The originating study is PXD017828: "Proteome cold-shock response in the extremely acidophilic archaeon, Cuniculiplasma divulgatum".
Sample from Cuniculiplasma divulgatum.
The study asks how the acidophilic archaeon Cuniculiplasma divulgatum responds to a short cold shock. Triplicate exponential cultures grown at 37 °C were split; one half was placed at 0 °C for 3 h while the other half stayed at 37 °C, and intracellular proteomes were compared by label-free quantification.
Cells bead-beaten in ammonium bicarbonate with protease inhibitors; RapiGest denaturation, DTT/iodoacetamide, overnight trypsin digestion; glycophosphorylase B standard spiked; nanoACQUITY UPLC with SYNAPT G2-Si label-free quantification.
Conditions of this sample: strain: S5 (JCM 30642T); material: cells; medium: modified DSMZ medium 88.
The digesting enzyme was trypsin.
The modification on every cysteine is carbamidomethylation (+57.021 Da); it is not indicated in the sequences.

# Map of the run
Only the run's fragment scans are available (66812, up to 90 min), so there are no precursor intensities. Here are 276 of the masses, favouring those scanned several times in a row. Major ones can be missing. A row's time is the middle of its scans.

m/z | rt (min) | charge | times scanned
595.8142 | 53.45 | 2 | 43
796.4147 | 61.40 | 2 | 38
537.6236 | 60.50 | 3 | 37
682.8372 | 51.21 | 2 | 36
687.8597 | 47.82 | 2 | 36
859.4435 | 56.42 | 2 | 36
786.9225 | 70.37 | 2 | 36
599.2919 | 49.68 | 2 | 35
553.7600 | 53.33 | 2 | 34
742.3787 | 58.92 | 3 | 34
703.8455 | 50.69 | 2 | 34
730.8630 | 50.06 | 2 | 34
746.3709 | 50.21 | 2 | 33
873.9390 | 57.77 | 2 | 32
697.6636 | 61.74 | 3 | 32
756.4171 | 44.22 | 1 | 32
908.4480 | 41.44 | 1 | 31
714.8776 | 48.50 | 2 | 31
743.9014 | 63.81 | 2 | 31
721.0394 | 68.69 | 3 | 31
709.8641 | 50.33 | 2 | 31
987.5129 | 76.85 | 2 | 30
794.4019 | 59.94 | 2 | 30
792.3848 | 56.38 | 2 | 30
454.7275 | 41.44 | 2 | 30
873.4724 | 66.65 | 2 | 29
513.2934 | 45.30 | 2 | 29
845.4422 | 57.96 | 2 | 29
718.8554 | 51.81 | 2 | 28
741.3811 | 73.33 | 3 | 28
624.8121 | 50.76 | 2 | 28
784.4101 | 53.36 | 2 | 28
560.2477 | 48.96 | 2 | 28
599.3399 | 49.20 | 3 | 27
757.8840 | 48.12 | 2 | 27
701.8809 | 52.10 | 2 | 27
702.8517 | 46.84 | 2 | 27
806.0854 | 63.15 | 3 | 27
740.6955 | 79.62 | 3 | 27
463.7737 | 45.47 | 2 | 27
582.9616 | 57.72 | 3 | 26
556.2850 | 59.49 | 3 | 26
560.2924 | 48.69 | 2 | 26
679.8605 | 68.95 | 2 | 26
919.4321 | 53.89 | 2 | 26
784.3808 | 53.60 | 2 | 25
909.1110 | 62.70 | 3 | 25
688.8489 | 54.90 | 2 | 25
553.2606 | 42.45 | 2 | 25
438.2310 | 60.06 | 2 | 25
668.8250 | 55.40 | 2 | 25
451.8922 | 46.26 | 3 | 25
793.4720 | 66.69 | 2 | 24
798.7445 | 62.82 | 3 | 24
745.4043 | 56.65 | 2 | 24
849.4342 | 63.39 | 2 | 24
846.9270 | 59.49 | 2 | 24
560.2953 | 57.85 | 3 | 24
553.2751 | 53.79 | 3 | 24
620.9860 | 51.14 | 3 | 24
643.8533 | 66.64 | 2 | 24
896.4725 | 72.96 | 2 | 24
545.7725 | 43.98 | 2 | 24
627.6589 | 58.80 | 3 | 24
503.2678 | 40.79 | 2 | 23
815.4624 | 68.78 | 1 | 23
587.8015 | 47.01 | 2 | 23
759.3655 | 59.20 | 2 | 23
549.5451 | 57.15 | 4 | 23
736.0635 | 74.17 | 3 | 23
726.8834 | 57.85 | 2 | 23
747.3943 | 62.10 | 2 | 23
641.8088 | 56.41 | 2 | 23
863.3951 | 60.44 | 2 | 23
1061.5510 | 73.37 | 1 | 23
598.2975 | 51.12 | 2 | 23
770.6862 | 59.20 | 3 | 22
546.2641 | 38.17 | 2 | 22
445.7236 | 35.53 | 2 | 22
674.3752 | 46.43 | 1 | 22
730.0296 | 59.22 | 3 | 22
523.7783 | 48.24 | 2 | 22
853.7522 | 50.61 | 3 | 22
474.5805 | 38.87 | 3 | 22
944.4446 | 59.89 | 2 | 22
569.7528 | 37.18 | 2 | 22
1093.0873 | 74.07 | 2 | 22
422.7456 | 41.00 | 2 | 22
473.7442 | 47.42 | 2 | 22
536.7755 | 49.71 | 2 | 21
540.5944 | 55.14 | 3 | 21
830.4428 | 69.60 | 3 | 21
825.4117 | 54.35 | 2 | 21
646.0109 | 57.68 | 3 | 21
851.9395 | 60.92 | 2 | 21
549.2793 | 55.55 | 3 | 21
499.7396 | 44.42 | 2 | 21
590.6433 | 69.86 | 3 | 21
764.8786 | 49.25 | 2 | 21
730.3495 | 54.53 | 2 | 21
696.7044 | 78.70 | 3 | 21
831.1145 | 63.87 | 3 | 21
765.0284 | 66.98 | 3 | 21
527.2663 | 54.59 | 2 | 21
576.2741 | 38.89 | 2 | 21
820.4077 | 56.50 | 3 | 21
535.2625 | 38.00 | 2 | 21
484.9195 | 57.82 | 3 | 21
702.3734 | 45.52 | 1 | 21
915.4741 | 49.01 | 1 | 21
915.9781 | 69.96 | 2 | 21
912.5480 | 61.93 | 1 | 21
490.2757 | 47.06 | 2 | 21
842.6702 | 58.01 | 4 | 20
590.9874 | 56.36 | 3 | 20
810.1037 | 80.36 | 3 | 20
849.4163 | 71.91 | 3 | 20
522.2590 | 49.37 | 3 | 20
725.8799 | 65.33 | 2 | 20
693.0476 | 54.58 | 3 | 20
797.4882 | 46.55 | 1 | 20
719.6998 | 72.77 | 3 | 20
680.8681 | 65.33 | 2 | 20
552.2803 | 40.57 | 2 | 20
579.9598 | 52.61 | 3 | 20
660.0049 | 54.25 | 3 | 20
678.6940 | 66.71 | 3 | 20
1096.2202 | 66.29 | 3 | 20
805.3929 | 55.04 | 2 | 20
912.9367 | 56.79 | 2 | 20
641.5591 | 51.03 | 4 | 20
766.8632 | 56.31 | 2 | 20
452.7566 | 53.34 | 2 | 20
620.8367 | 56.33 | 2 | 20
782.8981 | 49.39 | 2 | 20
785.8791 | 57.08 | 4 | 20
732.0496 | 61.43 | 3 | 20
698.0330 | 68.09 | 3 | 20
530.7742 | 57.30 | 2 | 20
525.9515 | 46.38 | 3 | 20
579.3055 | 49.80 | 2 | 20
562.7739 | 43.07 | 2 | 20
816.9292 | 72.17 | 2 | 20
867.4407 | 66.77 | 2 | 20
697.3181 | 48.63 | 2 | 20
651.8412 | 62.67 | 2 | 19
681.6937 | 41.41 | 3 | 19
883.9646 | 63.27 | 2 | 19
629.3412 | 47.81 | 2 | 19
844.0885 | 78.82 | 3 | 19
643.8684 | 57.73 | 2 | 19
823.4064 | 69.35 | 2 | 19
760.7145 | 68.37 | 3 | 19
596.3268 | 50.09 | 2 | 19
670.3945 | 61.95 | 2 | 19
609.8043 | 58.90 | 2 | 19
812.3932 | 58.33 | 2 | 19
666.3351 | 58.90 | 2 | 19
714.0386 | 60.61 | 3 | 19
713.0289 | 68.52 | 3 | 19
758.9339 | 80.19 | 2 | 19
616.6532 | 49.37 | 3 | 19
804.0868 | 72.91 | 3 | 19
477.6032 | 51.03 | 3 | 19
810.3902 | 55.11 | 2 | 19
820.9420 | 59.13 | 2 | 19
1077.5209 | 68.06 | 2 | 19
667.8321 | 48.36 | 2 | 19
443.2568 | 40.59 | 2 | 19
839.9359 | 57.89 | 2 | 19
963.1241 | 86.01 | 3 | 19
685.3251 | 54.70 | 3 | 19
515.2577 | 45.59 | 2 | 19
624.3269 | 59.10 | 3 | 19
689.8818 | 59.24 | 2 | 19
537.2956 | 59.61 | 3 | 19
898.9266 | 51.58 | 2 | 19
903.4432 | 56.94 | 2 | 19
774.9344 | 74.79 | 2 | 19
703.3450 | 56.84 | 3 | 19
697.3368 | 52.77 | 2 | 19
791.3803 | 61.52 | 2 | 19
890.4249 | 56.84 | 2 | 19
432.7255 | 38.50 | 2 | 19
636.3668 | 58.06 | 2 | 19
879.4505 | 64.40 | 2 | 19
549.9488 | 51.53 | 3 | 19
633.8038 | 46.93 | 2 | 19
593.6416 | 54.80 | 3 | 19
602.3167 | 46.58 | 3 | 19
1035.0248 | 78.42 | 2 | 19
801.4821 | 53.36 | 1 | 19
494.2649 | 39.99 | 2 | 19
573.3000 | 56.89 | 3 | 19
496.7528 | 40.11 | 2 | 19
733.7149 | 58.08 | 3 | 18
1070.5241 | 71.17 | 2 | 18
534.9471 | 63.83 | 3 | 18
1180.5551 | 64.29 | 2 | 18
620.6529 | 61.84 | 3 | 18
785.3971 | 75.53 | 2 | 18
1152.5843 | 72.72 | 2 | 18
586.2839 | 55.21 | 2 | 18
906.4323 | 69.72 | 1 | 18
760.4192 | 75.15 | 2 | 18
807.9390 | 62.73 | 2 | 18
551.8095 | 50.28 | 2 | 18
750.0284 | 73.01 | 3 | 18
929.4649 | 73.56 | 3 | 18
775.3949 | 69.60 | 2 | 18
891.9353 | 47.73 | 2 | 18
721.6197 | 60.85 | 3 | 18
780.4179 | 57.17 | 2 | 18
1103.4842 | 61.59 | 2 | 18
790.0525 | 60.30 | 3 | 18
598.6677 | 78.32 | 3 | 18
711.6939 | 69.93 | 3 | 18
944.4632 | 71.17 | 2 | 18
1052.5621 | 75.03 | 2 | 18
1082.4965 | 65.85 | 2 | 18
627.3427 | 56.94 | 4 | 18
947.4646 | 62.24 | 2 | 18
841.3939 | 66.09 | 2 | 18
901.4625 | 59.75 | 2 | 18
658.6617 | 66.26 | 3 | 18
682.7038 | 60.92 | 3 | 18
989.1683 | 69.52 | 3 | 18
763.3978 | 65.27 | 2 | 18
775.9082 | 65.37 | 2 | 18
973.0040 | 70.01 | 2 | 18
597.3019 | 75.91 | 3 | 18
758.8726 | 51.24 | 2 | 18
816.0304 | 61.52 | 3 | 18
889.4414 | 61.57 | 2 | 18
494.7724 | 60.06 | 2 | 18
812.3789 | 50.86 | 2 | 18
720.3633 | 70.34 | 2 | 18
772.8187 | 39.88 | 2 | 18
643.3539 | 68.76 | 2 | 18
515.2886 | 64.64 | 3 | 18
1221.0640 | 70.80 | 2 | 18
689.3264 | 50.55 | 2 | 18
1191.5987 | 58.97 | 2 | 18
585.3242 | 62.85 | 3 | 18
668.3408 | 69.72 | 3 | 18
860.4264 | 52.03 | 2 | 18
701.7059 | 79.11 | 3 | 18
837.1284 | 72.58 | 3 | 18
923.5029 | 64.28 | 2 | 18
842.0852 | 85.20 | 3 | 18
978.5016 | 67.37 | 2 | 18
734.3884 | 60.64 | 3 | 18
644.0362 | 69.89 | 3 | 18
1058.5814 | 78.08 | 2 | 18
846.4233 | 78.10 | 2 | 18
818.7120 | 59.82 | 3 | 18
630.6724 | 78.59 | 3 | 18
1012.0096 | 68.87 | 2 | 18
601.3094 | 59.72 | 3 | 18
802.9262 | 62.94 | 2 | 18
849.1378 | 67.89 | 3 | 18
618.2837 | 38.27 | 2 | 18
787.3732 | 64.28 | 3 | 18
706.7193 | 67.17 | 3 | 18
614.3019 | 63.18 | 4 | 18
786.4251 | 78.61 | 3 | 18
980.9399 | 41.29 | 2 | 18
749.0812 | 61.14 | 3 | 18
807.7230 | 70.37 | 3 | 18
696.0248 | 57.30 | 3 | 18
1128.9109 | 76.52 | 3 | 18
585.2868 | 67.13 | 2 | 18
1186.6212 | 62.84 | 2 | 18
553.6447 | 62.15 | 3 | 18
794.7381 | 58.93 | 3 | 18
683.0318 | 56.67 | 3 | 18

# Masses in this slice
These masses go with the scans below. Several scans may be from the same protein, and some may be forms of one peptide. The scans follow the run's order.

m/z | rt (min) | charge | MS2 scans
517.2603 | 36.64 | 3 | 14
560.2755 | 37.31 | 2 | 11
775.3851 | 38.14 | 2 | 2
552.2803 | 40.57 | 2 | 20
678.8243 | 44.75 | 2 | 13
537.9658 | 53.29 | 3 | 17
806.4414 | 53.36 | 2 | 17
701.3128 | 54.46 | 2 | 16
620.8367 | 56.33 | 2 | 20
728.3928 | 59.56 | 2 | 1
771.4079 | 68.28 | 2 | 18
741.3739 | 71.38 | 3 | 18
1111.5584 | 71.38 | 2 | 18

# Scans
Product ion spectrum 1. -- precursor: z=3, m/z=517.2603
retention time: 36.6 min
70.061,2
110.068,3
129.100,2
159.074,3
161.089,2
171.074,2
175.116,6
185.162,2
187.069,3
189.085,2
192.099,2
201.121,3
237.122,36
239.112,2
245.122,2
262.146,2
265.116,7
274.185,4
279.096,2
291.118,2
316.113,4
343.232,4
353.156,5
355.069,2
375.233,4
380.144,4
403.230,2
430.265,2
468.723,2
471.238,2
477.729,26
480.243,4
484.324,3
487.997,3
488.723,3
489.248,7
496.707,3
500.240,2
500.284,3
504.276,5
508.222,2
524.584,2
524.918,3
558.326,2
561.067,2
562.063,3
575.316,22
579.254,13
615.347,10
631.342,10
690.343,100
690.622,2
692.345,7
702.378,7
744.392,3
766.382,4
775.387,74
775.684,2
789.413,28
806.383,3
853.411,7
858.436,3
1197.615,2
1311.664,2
Peak assignments: b2 = 239.112, y3 = 343.232, b3 = 353.156, y4 = 430.265, y6 = 558.326, b5 = 579.254, y7 = 615.347, b6 = 692.345, y8 = 744.392, precursor^2 = 775.387, b7 = 806.383, y9 = 858.436, y12 = 1197.615, y13 = 1311.664
Best candidate: HTNPEINEGGASPVK
Confidence in the match: high, 90%

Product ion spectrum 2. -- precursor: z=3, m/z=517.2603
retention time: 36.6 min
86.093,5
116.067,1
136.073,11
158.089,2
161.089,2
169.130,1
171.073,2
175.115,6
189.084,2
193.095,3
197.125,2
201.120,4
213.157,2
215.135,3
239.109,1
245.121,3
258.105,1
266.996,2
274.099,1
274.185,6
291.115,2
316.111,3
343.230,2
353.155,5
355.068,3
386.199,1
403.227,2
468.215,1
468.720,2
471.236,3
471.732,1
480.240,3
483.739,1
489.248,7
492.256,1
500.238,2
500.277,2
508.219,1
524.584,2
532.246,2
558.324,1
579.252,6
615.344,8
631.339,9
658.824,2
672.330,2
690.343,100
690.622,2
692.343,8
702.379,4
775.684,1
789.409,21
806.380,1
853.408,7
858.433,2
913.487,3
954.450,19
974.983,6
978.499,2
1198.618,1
Same precursor as scan 1 and at about the same time. The peaks in common include scan 1's b3, b5, b6, b7, y3, y6, y7 and y9.
Peak assignments: y3 = 343.230, b3 = 353.155, b8^2 = 468.215, y6 = 558.324, b5 = 579.252, y7 = 615.344, b6 = 692.343, b7 = 806.380, y9 = 858.433
Best candidate: HTNPEINEGGASPVK
Confidence in the match: high, 90%

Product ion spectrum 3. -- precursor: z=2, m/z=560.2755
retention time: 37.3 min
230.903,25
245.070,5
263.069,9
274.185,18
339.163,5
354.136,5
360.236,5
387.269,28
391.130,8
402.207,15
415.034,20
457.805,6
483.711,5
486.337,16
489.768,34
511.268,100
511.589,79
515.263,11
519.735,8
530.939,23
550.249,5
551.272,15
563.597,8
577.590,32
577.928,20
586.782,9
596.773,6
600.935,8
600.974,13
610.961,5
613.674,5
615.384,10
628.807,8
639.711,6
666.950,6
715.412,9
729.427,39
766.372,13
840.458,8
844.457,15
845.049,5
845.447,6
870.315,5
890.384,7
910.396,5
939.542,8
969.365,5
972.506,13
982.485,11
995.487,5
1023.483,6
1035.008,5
Peak assignments: b2 = 263.069, y2 = 274.185, y3 = 387.269, b3 = 391.130, y4 = 486.337, precursor-H2O^2 = 551.272, y5 = 615.384, y6 = 729.427, y7-NH3 = 840.458, y8 = 972.506
Best candidate: M[Oxidation]DQNEVIVR
Confidence in the match: very high, 99%

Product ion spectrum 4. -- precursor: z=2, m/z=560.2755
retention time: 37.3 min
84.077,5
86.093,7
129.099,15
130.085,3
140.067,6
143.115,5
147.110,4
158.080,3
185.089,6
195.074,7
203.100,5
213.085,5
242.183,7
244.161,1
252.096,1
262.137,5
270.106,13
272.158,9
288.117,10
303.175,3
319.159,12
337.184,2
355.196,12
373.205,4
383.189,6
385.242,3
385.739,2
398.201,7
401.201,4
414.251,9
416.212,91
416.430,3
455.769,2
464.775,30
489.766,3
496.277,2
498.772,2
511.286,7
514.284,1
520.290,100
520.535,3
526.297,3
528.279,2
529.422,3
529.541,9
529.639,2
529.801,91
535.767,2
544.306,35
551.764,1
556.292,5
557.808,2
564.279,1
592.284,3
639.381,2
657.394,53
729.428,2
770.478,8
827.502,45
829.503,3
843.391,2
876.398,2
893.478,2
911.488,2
Peak assignments: precursor-CH4SO^2 = 528.279, precursor-NH3^2 = 551.764, y6 = 729.428
Best candidate: M[Oxidation]DQNEVIVR
Confidence in the match: low, 60%

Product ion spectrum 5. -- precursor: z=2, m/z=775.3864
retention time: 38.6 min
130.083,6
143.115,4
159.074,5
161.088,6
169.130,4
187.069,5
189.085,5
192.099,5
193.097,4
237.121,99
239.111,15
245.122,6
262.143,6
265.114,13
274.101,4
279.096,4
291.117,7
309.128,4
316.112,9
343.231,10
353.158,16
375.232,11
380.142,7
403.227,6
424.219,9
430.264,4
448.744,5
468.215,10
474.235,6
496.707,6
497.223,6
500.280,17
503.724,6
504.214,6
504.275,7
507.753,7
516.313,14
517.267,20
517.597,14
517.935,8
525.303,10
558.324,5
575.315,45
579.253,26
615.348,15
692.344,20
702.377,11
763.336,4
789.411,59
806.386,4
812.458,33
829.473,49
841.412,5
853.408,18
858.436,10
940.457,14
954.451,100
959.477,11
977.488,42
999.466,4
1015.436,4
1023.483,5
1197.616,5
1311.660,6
The same neutral mass as scan 1, at another charge, but 2 min later. Shared peaks include scan 1's b7, y3, y4, y6, y7, y9, y12 and y13.
Peak assignments: b2 = 239.111, y3 = 343.231, b3 = 353.158, y4 = 430.264, b8^2 = 468.215, y6 = 558.324, b5 = 579.253, y7 = 615.348, b6 = 692.344, b7 = 806.386, y9-NH3 = 841.412, y9 = 858.436, y12 = 1197.616, y13 = 1311.660
Best candidate: HTNPEINEGGASPVK
Confidence in the match: very high, 99%

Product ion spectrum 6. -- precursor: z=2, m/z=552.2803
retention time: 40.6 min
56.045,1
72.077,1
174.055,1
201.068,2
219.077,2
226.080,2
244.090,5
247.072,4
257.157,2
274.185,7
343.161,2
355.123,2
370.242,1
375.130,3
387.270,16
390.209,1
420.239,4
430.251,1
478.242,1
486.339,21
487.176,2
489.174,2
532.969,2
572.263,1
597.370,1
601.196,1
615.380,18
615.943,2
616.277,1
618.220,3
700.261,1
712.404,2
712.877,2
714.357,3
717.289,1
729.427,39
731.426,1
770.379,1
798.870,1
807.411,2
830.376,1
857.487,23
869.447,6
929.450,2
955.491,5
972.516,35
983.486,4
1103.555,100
Compared with scan 3, this peptide measures about 15.99 Da lighter. Recurring here: that scan's y2, y3, y4, y5, y6 and y8. Moved by the same mass: that scan's b2 to 247.072, b3 to 375.130.
Peak assignments: a2 = 219.077, b2 = 247.072, y2-NH3 = 257.157, y2 = 274.185, internal NEV = 343.161, y3-NH3 = 370.242, b3 = 375.130, y3 = 387.270, y7-H2O^2 = 420.239, y8-NH3^2 = 478.242, y4 = 486.339, internal DQNE = 487.176, b4 = 489.174, y5-H2O = 597.370, b5-NH3 = 601.196, y5 = 615.380, b5 = 618.220, b6-NH3 = 700.261, y6-NH3 = 712.404, b6 = 717.289, y6 = 729.427, b7 = 830.376, y7 = 857.487, b8 = 929.450, y8-NH3 = 955.491, y8 = 972.516, precursor = 1103.555
Best candidate: MDQNEVIVR
Confidence in the match: very high, 99%

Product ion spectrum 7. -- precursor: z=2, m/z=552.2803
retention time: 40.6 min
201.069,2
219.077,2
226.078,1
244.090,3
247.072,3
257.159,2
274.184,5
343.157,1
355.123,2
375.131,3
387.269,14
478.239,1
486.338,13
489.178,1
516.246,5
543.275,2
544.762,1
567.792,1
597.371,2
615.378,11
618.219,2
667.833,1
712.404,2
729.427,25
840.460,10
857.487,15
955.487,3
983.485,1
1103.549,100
The same precursor as scan 6 and at about the same time. Shared peaks include scan 6's b4, b5, y2, y3, y4, y5, y6 and y7.
Peak assignments: a2 = 219.077, internal DQ = 244.090, b2 = 247.072, y2-NH3 = 257.159, y2 = 274.184, internal NEV = 343.157, b3 = 375.131, y3 = 387.269, y8-NH3^2 = 478.239, y4 = 486.338, b4 = 489.178, precursor-H2O^2 = 543.275, y5-H2O = 597.371, y5 = 615.378, b5 = 618.219, y6-NH3 = 712.404, y6 = 729.427, y7-NH3 = 840.460, y7 = 857.487, y8-NH3 = 955.487, precursor = 1103.549
Best candidate: MDQNEVIVR
Confidence in the match: very high, 99%

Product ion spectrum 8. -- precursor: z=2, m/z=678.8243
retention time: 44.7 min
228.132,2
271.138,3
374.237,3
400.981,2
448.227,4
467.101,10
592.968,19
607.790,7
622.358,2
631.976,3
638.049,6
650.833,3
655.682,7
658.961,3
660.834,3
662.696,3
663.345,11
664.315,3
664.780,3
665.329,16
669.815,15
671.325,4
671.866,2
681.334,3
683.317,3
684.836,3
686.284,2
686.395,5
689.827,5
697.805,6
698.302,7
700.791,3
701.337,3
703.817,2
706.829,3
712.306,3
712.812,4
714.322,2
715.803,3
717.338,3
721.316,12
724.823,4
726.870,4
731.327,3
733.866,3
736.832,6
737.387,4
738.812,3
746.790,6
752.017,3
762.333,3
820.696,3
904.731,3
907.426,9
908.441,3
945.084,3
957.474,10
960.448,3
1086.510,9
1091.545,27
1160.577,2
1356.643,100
Peak assignments: b3 = 271.138, y3 = 374.237, y10^2 = 607.790, y5 = 622.358, precursor-H2O^2 = 669.815, y6 = 737.387, y8 = 957.474, y9 = 1086.510, precursor = 1356.643
Best candidate: AAQEGYDTFVQK
Confidence in the match: high, 90%

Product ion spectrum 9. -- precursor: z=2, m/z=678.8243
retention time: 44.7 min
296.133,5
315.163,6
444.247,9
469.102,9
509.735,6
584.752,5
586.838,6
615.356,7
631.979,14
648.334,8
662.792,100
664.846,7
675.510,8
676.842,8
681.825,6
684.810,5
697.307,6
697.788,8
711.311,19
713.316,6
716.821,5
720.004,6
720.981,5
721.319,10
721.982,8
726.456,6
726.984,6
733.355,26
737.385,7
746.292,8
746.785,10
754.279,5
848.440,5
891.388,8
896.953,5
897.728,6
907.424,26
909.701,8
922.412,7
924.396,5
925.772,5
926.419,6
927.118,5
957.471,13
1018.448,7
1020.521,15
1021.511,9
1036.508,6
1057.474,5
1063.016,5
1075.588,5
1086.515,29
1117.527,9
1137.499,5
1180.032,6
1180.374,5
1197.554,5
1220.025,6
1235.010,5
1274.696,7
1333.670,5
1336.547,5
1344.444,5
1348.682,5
Same precursor as scan 8 and at about the same time. Recurring here: that scan's y6, y8 and y9.
Peak assignments: y6 = 737.385, y8 = 957.471, y9 = 1086.515, y10-NH3 = 1197.554
Best candidate: AAQEGYDTFVQK
Confidence in the match: high, 90%

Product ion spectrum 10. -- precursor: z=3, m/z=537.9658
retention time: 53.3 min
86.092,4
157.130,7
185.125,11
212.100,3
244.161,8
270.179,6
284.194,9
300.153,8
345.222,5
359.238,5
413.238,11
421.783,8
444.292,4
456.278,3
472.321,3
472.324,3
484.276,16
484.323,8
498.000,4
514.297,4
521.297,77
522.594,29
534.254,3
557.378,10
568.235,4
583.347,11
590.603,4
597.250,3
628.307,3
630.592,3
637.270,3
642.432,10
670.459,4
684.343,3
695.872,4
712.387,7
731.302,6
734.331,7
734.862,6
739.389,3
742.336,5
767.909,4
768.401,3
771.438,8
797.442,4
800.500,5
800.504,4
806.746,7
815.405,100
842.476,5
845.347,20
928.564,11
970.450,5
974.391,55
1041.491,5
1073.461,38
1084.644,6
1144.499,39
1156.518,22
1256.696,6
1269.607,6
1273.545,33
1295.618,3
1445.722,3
Peak assignments: y3 = 359.238, y4 = 472.324, y6 = 642.432, b9 = 684.343, y8 = 800.500, y9 = 928.564, b12 = 970.450, y11 = 1084.644, y13 = 1256.696
Best candidate: VGGAAGDGVQSAGLIIAR
Confidence in the match: high, 90%

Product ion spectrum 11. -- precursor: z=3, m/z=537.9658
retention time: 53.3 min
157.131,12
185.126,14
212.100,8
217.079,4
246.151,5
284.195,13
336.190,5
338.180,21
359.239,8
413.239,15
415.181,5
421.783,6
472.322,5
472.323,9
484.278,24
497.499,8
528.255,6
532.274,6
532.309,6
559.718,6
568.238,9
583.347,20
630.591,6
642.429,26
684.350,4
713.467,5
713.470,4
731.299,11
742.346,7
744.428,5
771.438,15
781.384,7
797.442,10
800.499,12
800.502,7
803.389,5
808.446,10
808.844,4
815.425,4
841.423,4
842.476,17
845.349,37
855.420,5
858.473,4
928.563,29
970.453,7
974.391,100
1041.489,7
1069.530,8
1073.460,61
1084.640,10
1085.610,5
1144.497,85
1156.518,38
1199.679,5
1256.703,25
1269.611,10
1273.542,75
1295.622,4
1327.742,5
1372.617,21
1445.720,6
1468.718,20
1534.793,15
The same precursor as scan 10 and at about the same time. Shared peaks include scan 10's b12, y3, y4, y6, y8, y9, y11 and y13.
Peak assignments: y2 = 246.151, b5-H2O = 338.180, y3 = 359.239, y4 = 472.323, y6 = 642.429, y7 = 713.467, y8 = 800.499, y9 = 928.563, b12 = 970.453, y11 = 1084.640, y12 = 1199.679, y13 = 1256.703, y14 = 1327.742
Best candidate: VGGAAGDGVQSAGLIIAR
Confidence in the match: very high, 99%

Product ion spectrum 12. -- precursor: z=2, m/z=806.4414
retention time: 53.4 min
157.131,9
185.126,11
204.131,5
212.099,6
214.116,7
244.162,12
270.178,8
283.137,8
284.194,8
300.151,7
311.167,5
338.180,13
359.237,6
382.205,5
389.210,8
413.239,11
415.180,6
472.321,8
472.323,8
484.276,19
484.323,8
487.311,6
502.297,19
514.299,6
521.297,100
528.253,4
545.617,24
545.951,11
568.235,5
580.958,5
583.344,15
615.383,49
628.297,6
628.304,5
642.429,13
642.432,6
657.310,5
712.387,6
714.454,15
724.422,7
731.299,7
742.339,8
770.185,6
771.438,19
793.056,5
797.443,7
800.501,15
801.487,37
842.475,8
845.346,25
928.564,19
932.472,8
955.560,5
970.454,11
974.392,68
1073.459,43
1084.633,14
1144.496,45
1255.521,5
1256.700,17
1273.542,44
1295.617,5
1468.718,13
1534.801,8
The same neutral mass as scan 10, at another charge and at about the same time. The peaks in common include scan 10's b12, y3, y4, y6, y8, y9, y11 and y13.
Peak assignments: b3 = 214.116, b5-H2O = 338.180, y3 = 359.237, y4 = 472.323, y6 = 642.429, precursor-H2O^2 = 797.443, y8 = 800.501, y9 = 928.564, b12 = 970.454, y11 = 1084.633, y13 = 1256.700
Best candidate: VGGAAGDGVQSAGLIIAR
Confidence in the match: high, 90%

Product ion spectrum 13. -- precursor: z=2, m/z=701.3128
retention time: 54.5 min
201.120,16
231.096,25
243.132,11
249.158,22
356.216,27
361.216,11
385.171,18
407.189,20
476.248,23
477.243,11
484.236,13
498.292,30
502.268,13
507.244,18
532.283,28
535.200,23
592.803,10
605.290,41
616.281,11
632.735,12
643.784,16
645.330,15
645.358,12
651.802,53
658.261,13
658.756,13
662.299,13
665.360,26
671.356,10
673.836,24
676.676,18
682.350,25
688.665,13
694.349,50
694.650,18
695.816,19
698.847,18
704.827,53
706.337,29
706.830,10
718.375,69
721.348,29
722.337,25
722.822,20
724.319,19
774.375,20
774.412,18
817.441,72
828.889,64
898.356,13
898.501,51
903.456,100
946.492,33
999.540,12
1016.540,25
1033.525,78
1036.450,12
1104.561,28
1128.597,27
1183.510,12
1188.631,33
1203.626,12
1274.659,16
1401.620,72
Peak assignments: y8 = 1036.450, y9 = 1183.510
Best candidate: AFFEEICESNR
Confidence in the match: low, 60%

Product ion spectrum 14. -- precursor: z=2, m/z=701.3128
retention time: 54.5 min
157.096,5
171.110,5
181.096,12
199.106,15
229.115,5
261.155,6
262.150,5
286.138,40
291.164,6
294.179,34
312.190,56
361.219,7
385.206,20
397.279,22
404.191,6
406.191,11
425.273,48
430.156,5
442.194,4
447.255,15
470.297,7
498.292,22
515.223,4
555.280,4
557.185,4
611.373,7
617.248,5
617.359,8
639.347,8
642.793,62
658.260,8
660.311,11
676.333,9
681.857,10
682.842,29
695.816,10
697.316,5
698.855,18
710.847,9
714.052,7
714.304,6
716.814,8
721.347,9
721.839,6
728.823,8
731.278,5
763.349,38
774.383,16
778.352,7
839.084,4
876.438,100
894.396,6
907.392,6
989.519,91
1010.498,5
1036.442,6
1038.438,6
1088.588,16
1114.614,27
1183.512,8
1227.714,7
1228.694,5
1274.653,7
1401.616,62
Peak assignments: y6 = 778.352, y7 = 907.392, y8 = 1036.442, y9 = 1183.512, precursor = 1401.616
Best candidate: AFFEEICESNR
Confidence in the match: high, 90%

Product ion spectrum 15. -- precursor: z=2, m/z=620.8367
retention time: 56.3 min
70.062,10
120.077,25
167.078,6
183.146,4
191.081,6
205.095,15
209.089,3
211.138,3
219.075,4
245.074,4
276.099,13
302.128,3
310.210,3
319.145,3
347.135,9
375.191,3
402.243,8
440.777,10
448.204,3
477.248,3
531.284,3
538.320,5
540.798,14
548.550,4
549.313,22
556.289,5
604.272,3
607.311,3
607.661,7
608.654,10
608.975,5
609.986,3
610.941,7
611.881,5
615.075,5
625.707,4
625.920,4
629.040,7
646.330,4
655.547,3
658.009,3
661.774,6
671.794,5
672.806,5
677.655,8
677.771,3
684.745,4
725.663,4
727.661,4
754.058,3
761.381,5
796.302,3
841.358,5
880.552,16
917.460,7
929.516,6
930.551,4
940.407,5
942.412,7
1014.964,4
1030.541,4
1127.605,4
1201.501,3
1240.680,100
Peak assignments: a2 = 183.146, y4 = 448.204, y8 = 917.460, y9 = 1030.541, y10 = 1127.605, precursor = 1240.680
Best candidate: IPINILEEGDK
Confidence in the match: high, 90%

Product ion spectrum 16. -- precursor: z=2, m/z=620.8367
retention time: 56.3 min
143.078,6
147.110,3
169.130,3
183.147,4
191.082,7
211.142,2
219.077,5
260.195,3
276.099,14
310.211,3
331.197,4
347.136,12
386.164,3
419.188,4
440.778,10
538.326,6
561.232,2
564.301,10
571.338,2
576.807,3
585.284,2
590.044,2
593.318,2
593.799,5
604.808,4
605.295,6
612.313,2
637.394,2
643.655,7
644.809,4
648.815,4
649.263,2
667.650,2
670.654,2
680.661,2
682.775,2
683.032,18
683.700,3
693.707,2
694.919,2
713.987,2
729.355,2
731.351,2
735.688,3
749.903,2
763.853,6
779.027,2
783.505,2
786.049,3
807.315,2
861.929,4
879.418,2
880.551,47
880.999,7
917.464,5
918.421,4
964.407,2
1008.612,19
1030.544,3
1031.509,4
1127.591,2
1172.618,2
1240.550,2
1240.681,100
Same precursor as scan 15 and at about the same time. The peaks in common include that scan's y8, y9 and y10.
Peak assignments: y1 = 147.110, a2 = 183.147, b2 = 211.142, y10^2 = 564.301, y8 = 917.464, y9 = 1030.544, y10 = 1127.591, precursor = 1240.681
Best candidate: IPINILEEGDK
Confidence in the match: high, 85%

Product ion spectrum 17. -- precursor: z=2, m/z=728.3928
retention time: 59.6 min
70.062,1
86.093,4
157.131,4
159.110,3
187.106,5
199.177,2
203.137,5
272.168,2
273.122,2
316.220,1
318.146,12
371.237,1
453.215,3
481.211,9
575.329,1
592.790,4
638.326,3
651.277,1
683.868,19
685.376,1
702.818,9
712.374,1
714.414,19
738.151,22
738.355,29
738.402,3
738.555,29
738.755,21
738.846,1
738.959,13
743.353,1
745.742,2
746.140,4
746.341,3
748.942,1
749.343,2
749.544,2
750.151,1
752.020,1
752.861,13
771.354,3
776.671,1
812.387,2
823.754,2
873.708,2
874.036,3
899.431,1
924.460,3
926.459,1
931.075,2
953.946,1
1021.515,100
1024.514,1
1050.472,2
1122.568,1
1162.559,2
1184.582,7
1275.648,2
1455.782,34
Peak assignments: immonium L/I = 86.093, y2 = 203.137, y3 = 316.220, b10 = 812.387, b11 = 899.431, b14-H2O = 1122.568, precursor = 1455.782
Best candidate: VGGAAGDGVQSAGLIIA
Confidence in the match: moderate, 75%

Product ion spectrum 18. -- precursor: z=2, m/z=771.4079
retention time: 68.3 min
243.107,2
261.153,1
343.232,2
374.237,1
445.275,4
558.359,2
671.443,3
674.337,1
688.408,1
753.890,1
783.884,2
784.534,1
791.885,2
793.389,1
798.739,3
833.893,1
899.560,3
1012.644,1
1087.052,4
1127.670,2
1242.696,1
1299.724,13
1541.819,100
Peak assignments: b2 = 243.107, y2 = 261.153, y3 = 374.237, y4 = 445.275, y5 = 558.359, y6 = 671.443, y7 = 784.534, y8 = 899.560, y9 = 1012.644, y10 = 1127.670, y11 = 1242.696, y12 = 1299.724, precursor = 1541.819
Best candidate: NQGDDLDILIALNK
Confidence in the match: very high, 99%

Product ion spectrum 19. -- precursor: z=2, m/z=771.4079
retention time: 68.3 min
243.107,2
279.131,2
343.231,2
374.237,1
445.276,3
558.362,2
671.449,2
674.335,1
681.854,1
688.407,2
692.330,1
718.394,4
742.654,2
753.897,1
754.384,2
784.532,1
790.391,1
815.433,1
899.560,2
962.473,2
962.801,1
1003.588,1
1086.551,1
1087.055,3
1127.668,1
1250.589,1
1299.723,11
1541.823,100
Same precursor as scan 18 and at about the same time. Recurring here: scan 18's y3, y4, y5, y6, y7, y8, y10 and y12.
Peak assignments: b2 = 243.107, y3 = 374.237, y4 = 445.276, y5 = 558.362, y6 = 671.449, y7 = 784.532, y8 = 899.560, y10 = 1127.668, y12 = 1299.723, precursor = 1541.823
Best candidate: NQGDDLDILIALNK
Confidence in the match: very high, 99%

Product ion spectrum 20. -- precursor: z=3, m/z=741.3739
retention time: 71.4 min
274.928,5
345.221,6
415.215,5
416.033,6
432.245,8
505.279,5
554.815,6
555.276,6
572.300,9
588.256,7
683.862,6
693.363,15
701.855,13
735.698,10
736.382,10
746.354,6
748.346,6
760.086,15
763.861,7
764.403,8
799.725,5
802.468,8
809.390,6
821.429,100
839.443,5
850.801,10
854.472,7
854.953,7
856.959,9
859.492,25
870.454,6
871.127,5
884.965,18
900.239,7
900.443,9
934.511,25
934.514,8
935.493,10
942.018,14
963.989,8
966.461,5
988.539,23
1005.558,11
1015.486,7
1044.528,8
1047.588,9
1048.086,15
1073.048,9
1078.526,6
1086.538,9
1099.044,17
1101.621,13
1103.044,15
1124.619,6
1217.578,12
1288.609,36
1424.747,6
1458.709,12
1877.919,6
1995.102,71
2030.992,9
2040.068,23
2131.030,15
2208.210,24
Peak assignments: y3 = 345.221, b5 = 588.256, y6 = 693.363, precursor-NH3^3 = 735.698, y7 = 764.403, y8 = 821.429, y9 = 934.511, y10-NH3 = 988.539, y10 = 1005.558, b10 = 1086.538, b11 = 1217.578, b12 = 1288.609, b14 = 1458.709, b18 = 1877.919, b20-NH3 = 2030.992
Best candidate: ITEDEISAINMAIGANYAGIR
Confidence in the match: high, 90%

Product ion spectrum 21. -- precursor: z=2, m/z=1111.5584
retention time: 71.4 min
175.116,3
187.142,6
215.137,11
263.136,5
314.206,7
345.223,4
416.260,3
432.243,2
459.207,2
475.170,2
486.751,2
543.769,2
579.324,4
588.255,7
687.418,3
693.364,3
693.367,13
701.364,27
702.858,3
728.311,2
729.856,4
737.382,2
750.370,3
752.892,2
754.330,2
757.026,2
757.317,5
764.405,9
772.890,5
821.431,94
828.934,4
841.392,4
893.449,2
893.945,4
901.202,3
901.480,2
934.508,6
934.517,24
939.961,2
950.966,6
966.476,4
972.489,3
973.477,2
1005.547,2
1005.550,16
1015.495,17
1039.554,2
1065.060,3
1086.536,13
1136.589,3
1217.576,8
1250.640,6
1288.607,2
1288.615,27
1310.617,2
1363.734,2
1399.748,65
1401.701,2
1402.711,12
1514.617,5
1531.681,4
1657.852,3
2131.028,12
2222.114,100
The same neutral mass as scan 20, at another charge and at about the same time. Shared peaks include scan 20's b11, b12, y3, y6, y7, y8, y9 and y10.
Peak assignments: y1 = 175.116, a2 = 187.142, b2 = 215.137, y3 = 345.223, y4 = 416.260, b4 = 459.207, internal TEDE = 475.170, y5 = 579.324, b5 = 588.255, y6 = 693.367, y15-NH3^2 = 752.892, y7 = 764.405, y8 = 821.431, b8-H2O = 841.392, y9 = 934.508, y18^2 = 939.961, b9 = 972.489, y10 = 1005.547, b10 = 1086.536, y11 = 1136.589, b11 = 1217.576, y12 = 1250.640, b12 = 1288.607, y13 = 1363.734, b13 = 1401.701, precursor = 2222.114
Best candidate: ITEDEISAINMAIGANYAGIR
Confidence in the match: very high, 99%

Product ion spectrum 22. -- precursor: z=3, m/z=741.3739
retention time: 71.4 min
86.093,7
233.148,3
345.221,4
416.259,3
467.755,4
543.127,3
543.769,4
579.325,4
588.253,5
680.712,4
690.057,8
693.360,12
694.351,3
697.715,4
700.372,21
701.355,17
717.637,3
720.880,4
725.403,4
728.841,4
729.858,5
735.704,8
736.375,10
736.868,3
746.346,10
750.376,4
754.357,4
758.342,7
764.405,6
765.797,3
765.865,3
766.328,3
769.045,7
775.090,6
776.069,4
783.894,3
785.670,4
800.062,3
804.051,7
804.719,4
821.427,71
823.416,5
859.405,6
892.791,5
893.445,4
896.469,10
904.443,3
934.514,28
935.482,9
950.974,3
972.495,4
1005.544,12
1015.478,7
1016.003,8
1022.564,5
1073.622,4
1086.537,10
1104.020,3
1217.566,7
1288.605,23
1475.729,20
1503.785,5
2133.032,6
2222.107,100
Same precursor as scan 20 and at about the same time. The peaks in common include that scan's b11, b12, y3, y6, y7, y8, y9 and y10.
Peak assignments: y3 = 345.221, y4 = 416.259, y9^2 = 467.755, y5 = 579.325, b5 = 588.253, y6 = 693.360, precursor-NH3^3 = 735.704, y7 = 764.405, y8 = 821.427, b8 = 859.405, y9 = 934.514, b9 = 972.495, y10 = 1005.544, b10 = 1086.537, b11 = 1217.566, b12 = 1288.605, y15-H2O = 1503.785, precursor = 2222.107
Best candidate: ITEDEISAINMAIGANYAGIR
Confidence in the match: very high, 99%

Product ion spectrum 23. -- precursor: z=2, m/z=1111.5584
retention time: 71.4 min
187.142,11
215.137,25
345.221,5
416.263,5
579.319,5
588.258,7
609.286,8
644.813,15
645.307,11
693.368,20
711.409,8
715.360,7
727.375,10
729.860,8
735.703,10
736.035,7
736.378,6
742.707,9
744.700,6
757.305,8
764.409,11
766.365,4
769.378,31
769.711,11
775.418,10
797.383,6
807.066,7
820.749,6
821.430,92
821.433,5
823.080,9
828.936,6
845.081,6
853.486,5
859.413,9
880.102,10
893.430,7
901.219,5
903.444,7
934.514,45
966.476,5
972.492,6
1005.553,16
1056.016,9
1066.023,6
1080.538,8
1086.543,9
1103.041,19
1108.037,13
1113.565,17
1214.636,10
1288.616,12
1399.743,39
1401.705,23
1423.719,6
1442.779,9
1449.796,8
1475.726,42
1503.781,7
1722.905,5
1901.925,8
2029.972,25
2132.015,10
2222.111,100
The same precursor as scan 21 and at about the same time. Recurring here: scan 21's y3, y4, y5, y6, y7, y8, y9 and y10.
Peak assignments: a2 = 187.142, b2 = 215.137, y3 = 345.221, y4 = 416.263, y5 = 579.319, b5 = 588.258, y6 = 693.368, y7 = 764.409, y8 = 821.430, b8 = 859.413, y9 = 934.514, b9 = 972.492, y10 = 1005.553, b10 = 1086.543, precursor-NH3^2 = 1103.041, b12 = 1288.616, b13 = 1401.705, y15-H2O = 1503.781, b20-H2O = 2029.972, precursor = 2222.111
Best candidate: ITEDEISAINMAIGANYAGIR
Confidence in the match: very high, 99%

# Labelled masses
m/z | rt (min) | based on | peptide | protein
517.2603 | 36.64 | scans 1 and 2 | HTNPEINEGGASPVK | 2-oxoglutarate synthase subunit KorA (A0A1N5SMJ9)
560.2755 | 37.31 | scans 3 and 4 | M[Oxidation]DQNEVIVR | 2-oxoglutarate synthase subunit KorA (A0A1N5SMJ9)
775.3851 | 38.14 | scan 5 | HTNPEINEGGASPVK | 2-oxoglutarate synthase subunit KorA (A0A1N5SMJ9)
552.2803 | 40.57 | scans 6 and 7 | MDQNEVIVR | 2-oxoglutarate synthase subunit KorA (A0A1N5SMJ9)
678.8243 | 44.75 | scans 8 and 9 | AAQEGYDTFVQK | 2-oxoglutarate synthase subunit KorA (A0A1N5SMJ9)
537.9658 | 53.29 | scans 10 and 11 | VGGAAGDGVQSAGLIIAR | 2-oxoglutarate synthase subunit KorA (A0A1N5SMJ9)
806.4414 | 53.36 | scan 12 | VGGAAGDGVQSAGLIIAR | 2-oxoglutarate synthase subunit KorA (A0A1N5SMJ9)
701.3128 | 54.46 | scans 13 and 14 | AFFEEICESNR | Uncharacterized protein (A0A1N5VZM3)
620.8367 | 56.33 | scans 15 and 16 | IPINILEEGDK | Uncharacterized protein (A0A1N5VZM3)
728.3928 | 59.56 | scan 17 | VGGAAGDGVQSAGLIIA (uncertain) | 2-oxoglutarate synthase subunit KorA (A0A1N5SMJ9), if the peptide is right
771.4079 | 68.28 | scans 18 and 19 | NQGDDLDILIALNK | 2-oxoglutarate synthase subunit KorA (A0A1N5SMJ9)
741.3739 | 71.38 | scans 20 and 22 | ITEDEISAINMAIGANYAGIR | 2-oxoglutarate synthase subunit KorA (A0A1N5SMJ9)
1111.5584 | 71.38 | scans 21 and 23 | ITEDEISAINMAIGANYAGIR | 2-oxoglutarate synthase subunit KorA (A0A1N5SMJ9)

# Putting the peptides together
- Scans 1, 2, 3, 5, 6, 7, 8, 9, 10, 11, 12, 18, 19, 20, 21, 22 and 23: 6 peptides of 2-oxoglutarate synthase subunit KorA (CSP5_0284, A0A1N5SMJ9). These scans cover residues 1-27, 64-77, 83-97, 176-187 and 251-271 of its 578 residues. Scans 4 and 17 may belong here too.
- Scans 14, 15 and 16: 2 peptides of Uncharacterized protein (CSP5_1594, A0A1N5VZM3). These scans cover residues 35-45 and 280-290 of its 309 residues. Scan 13 may belong here too.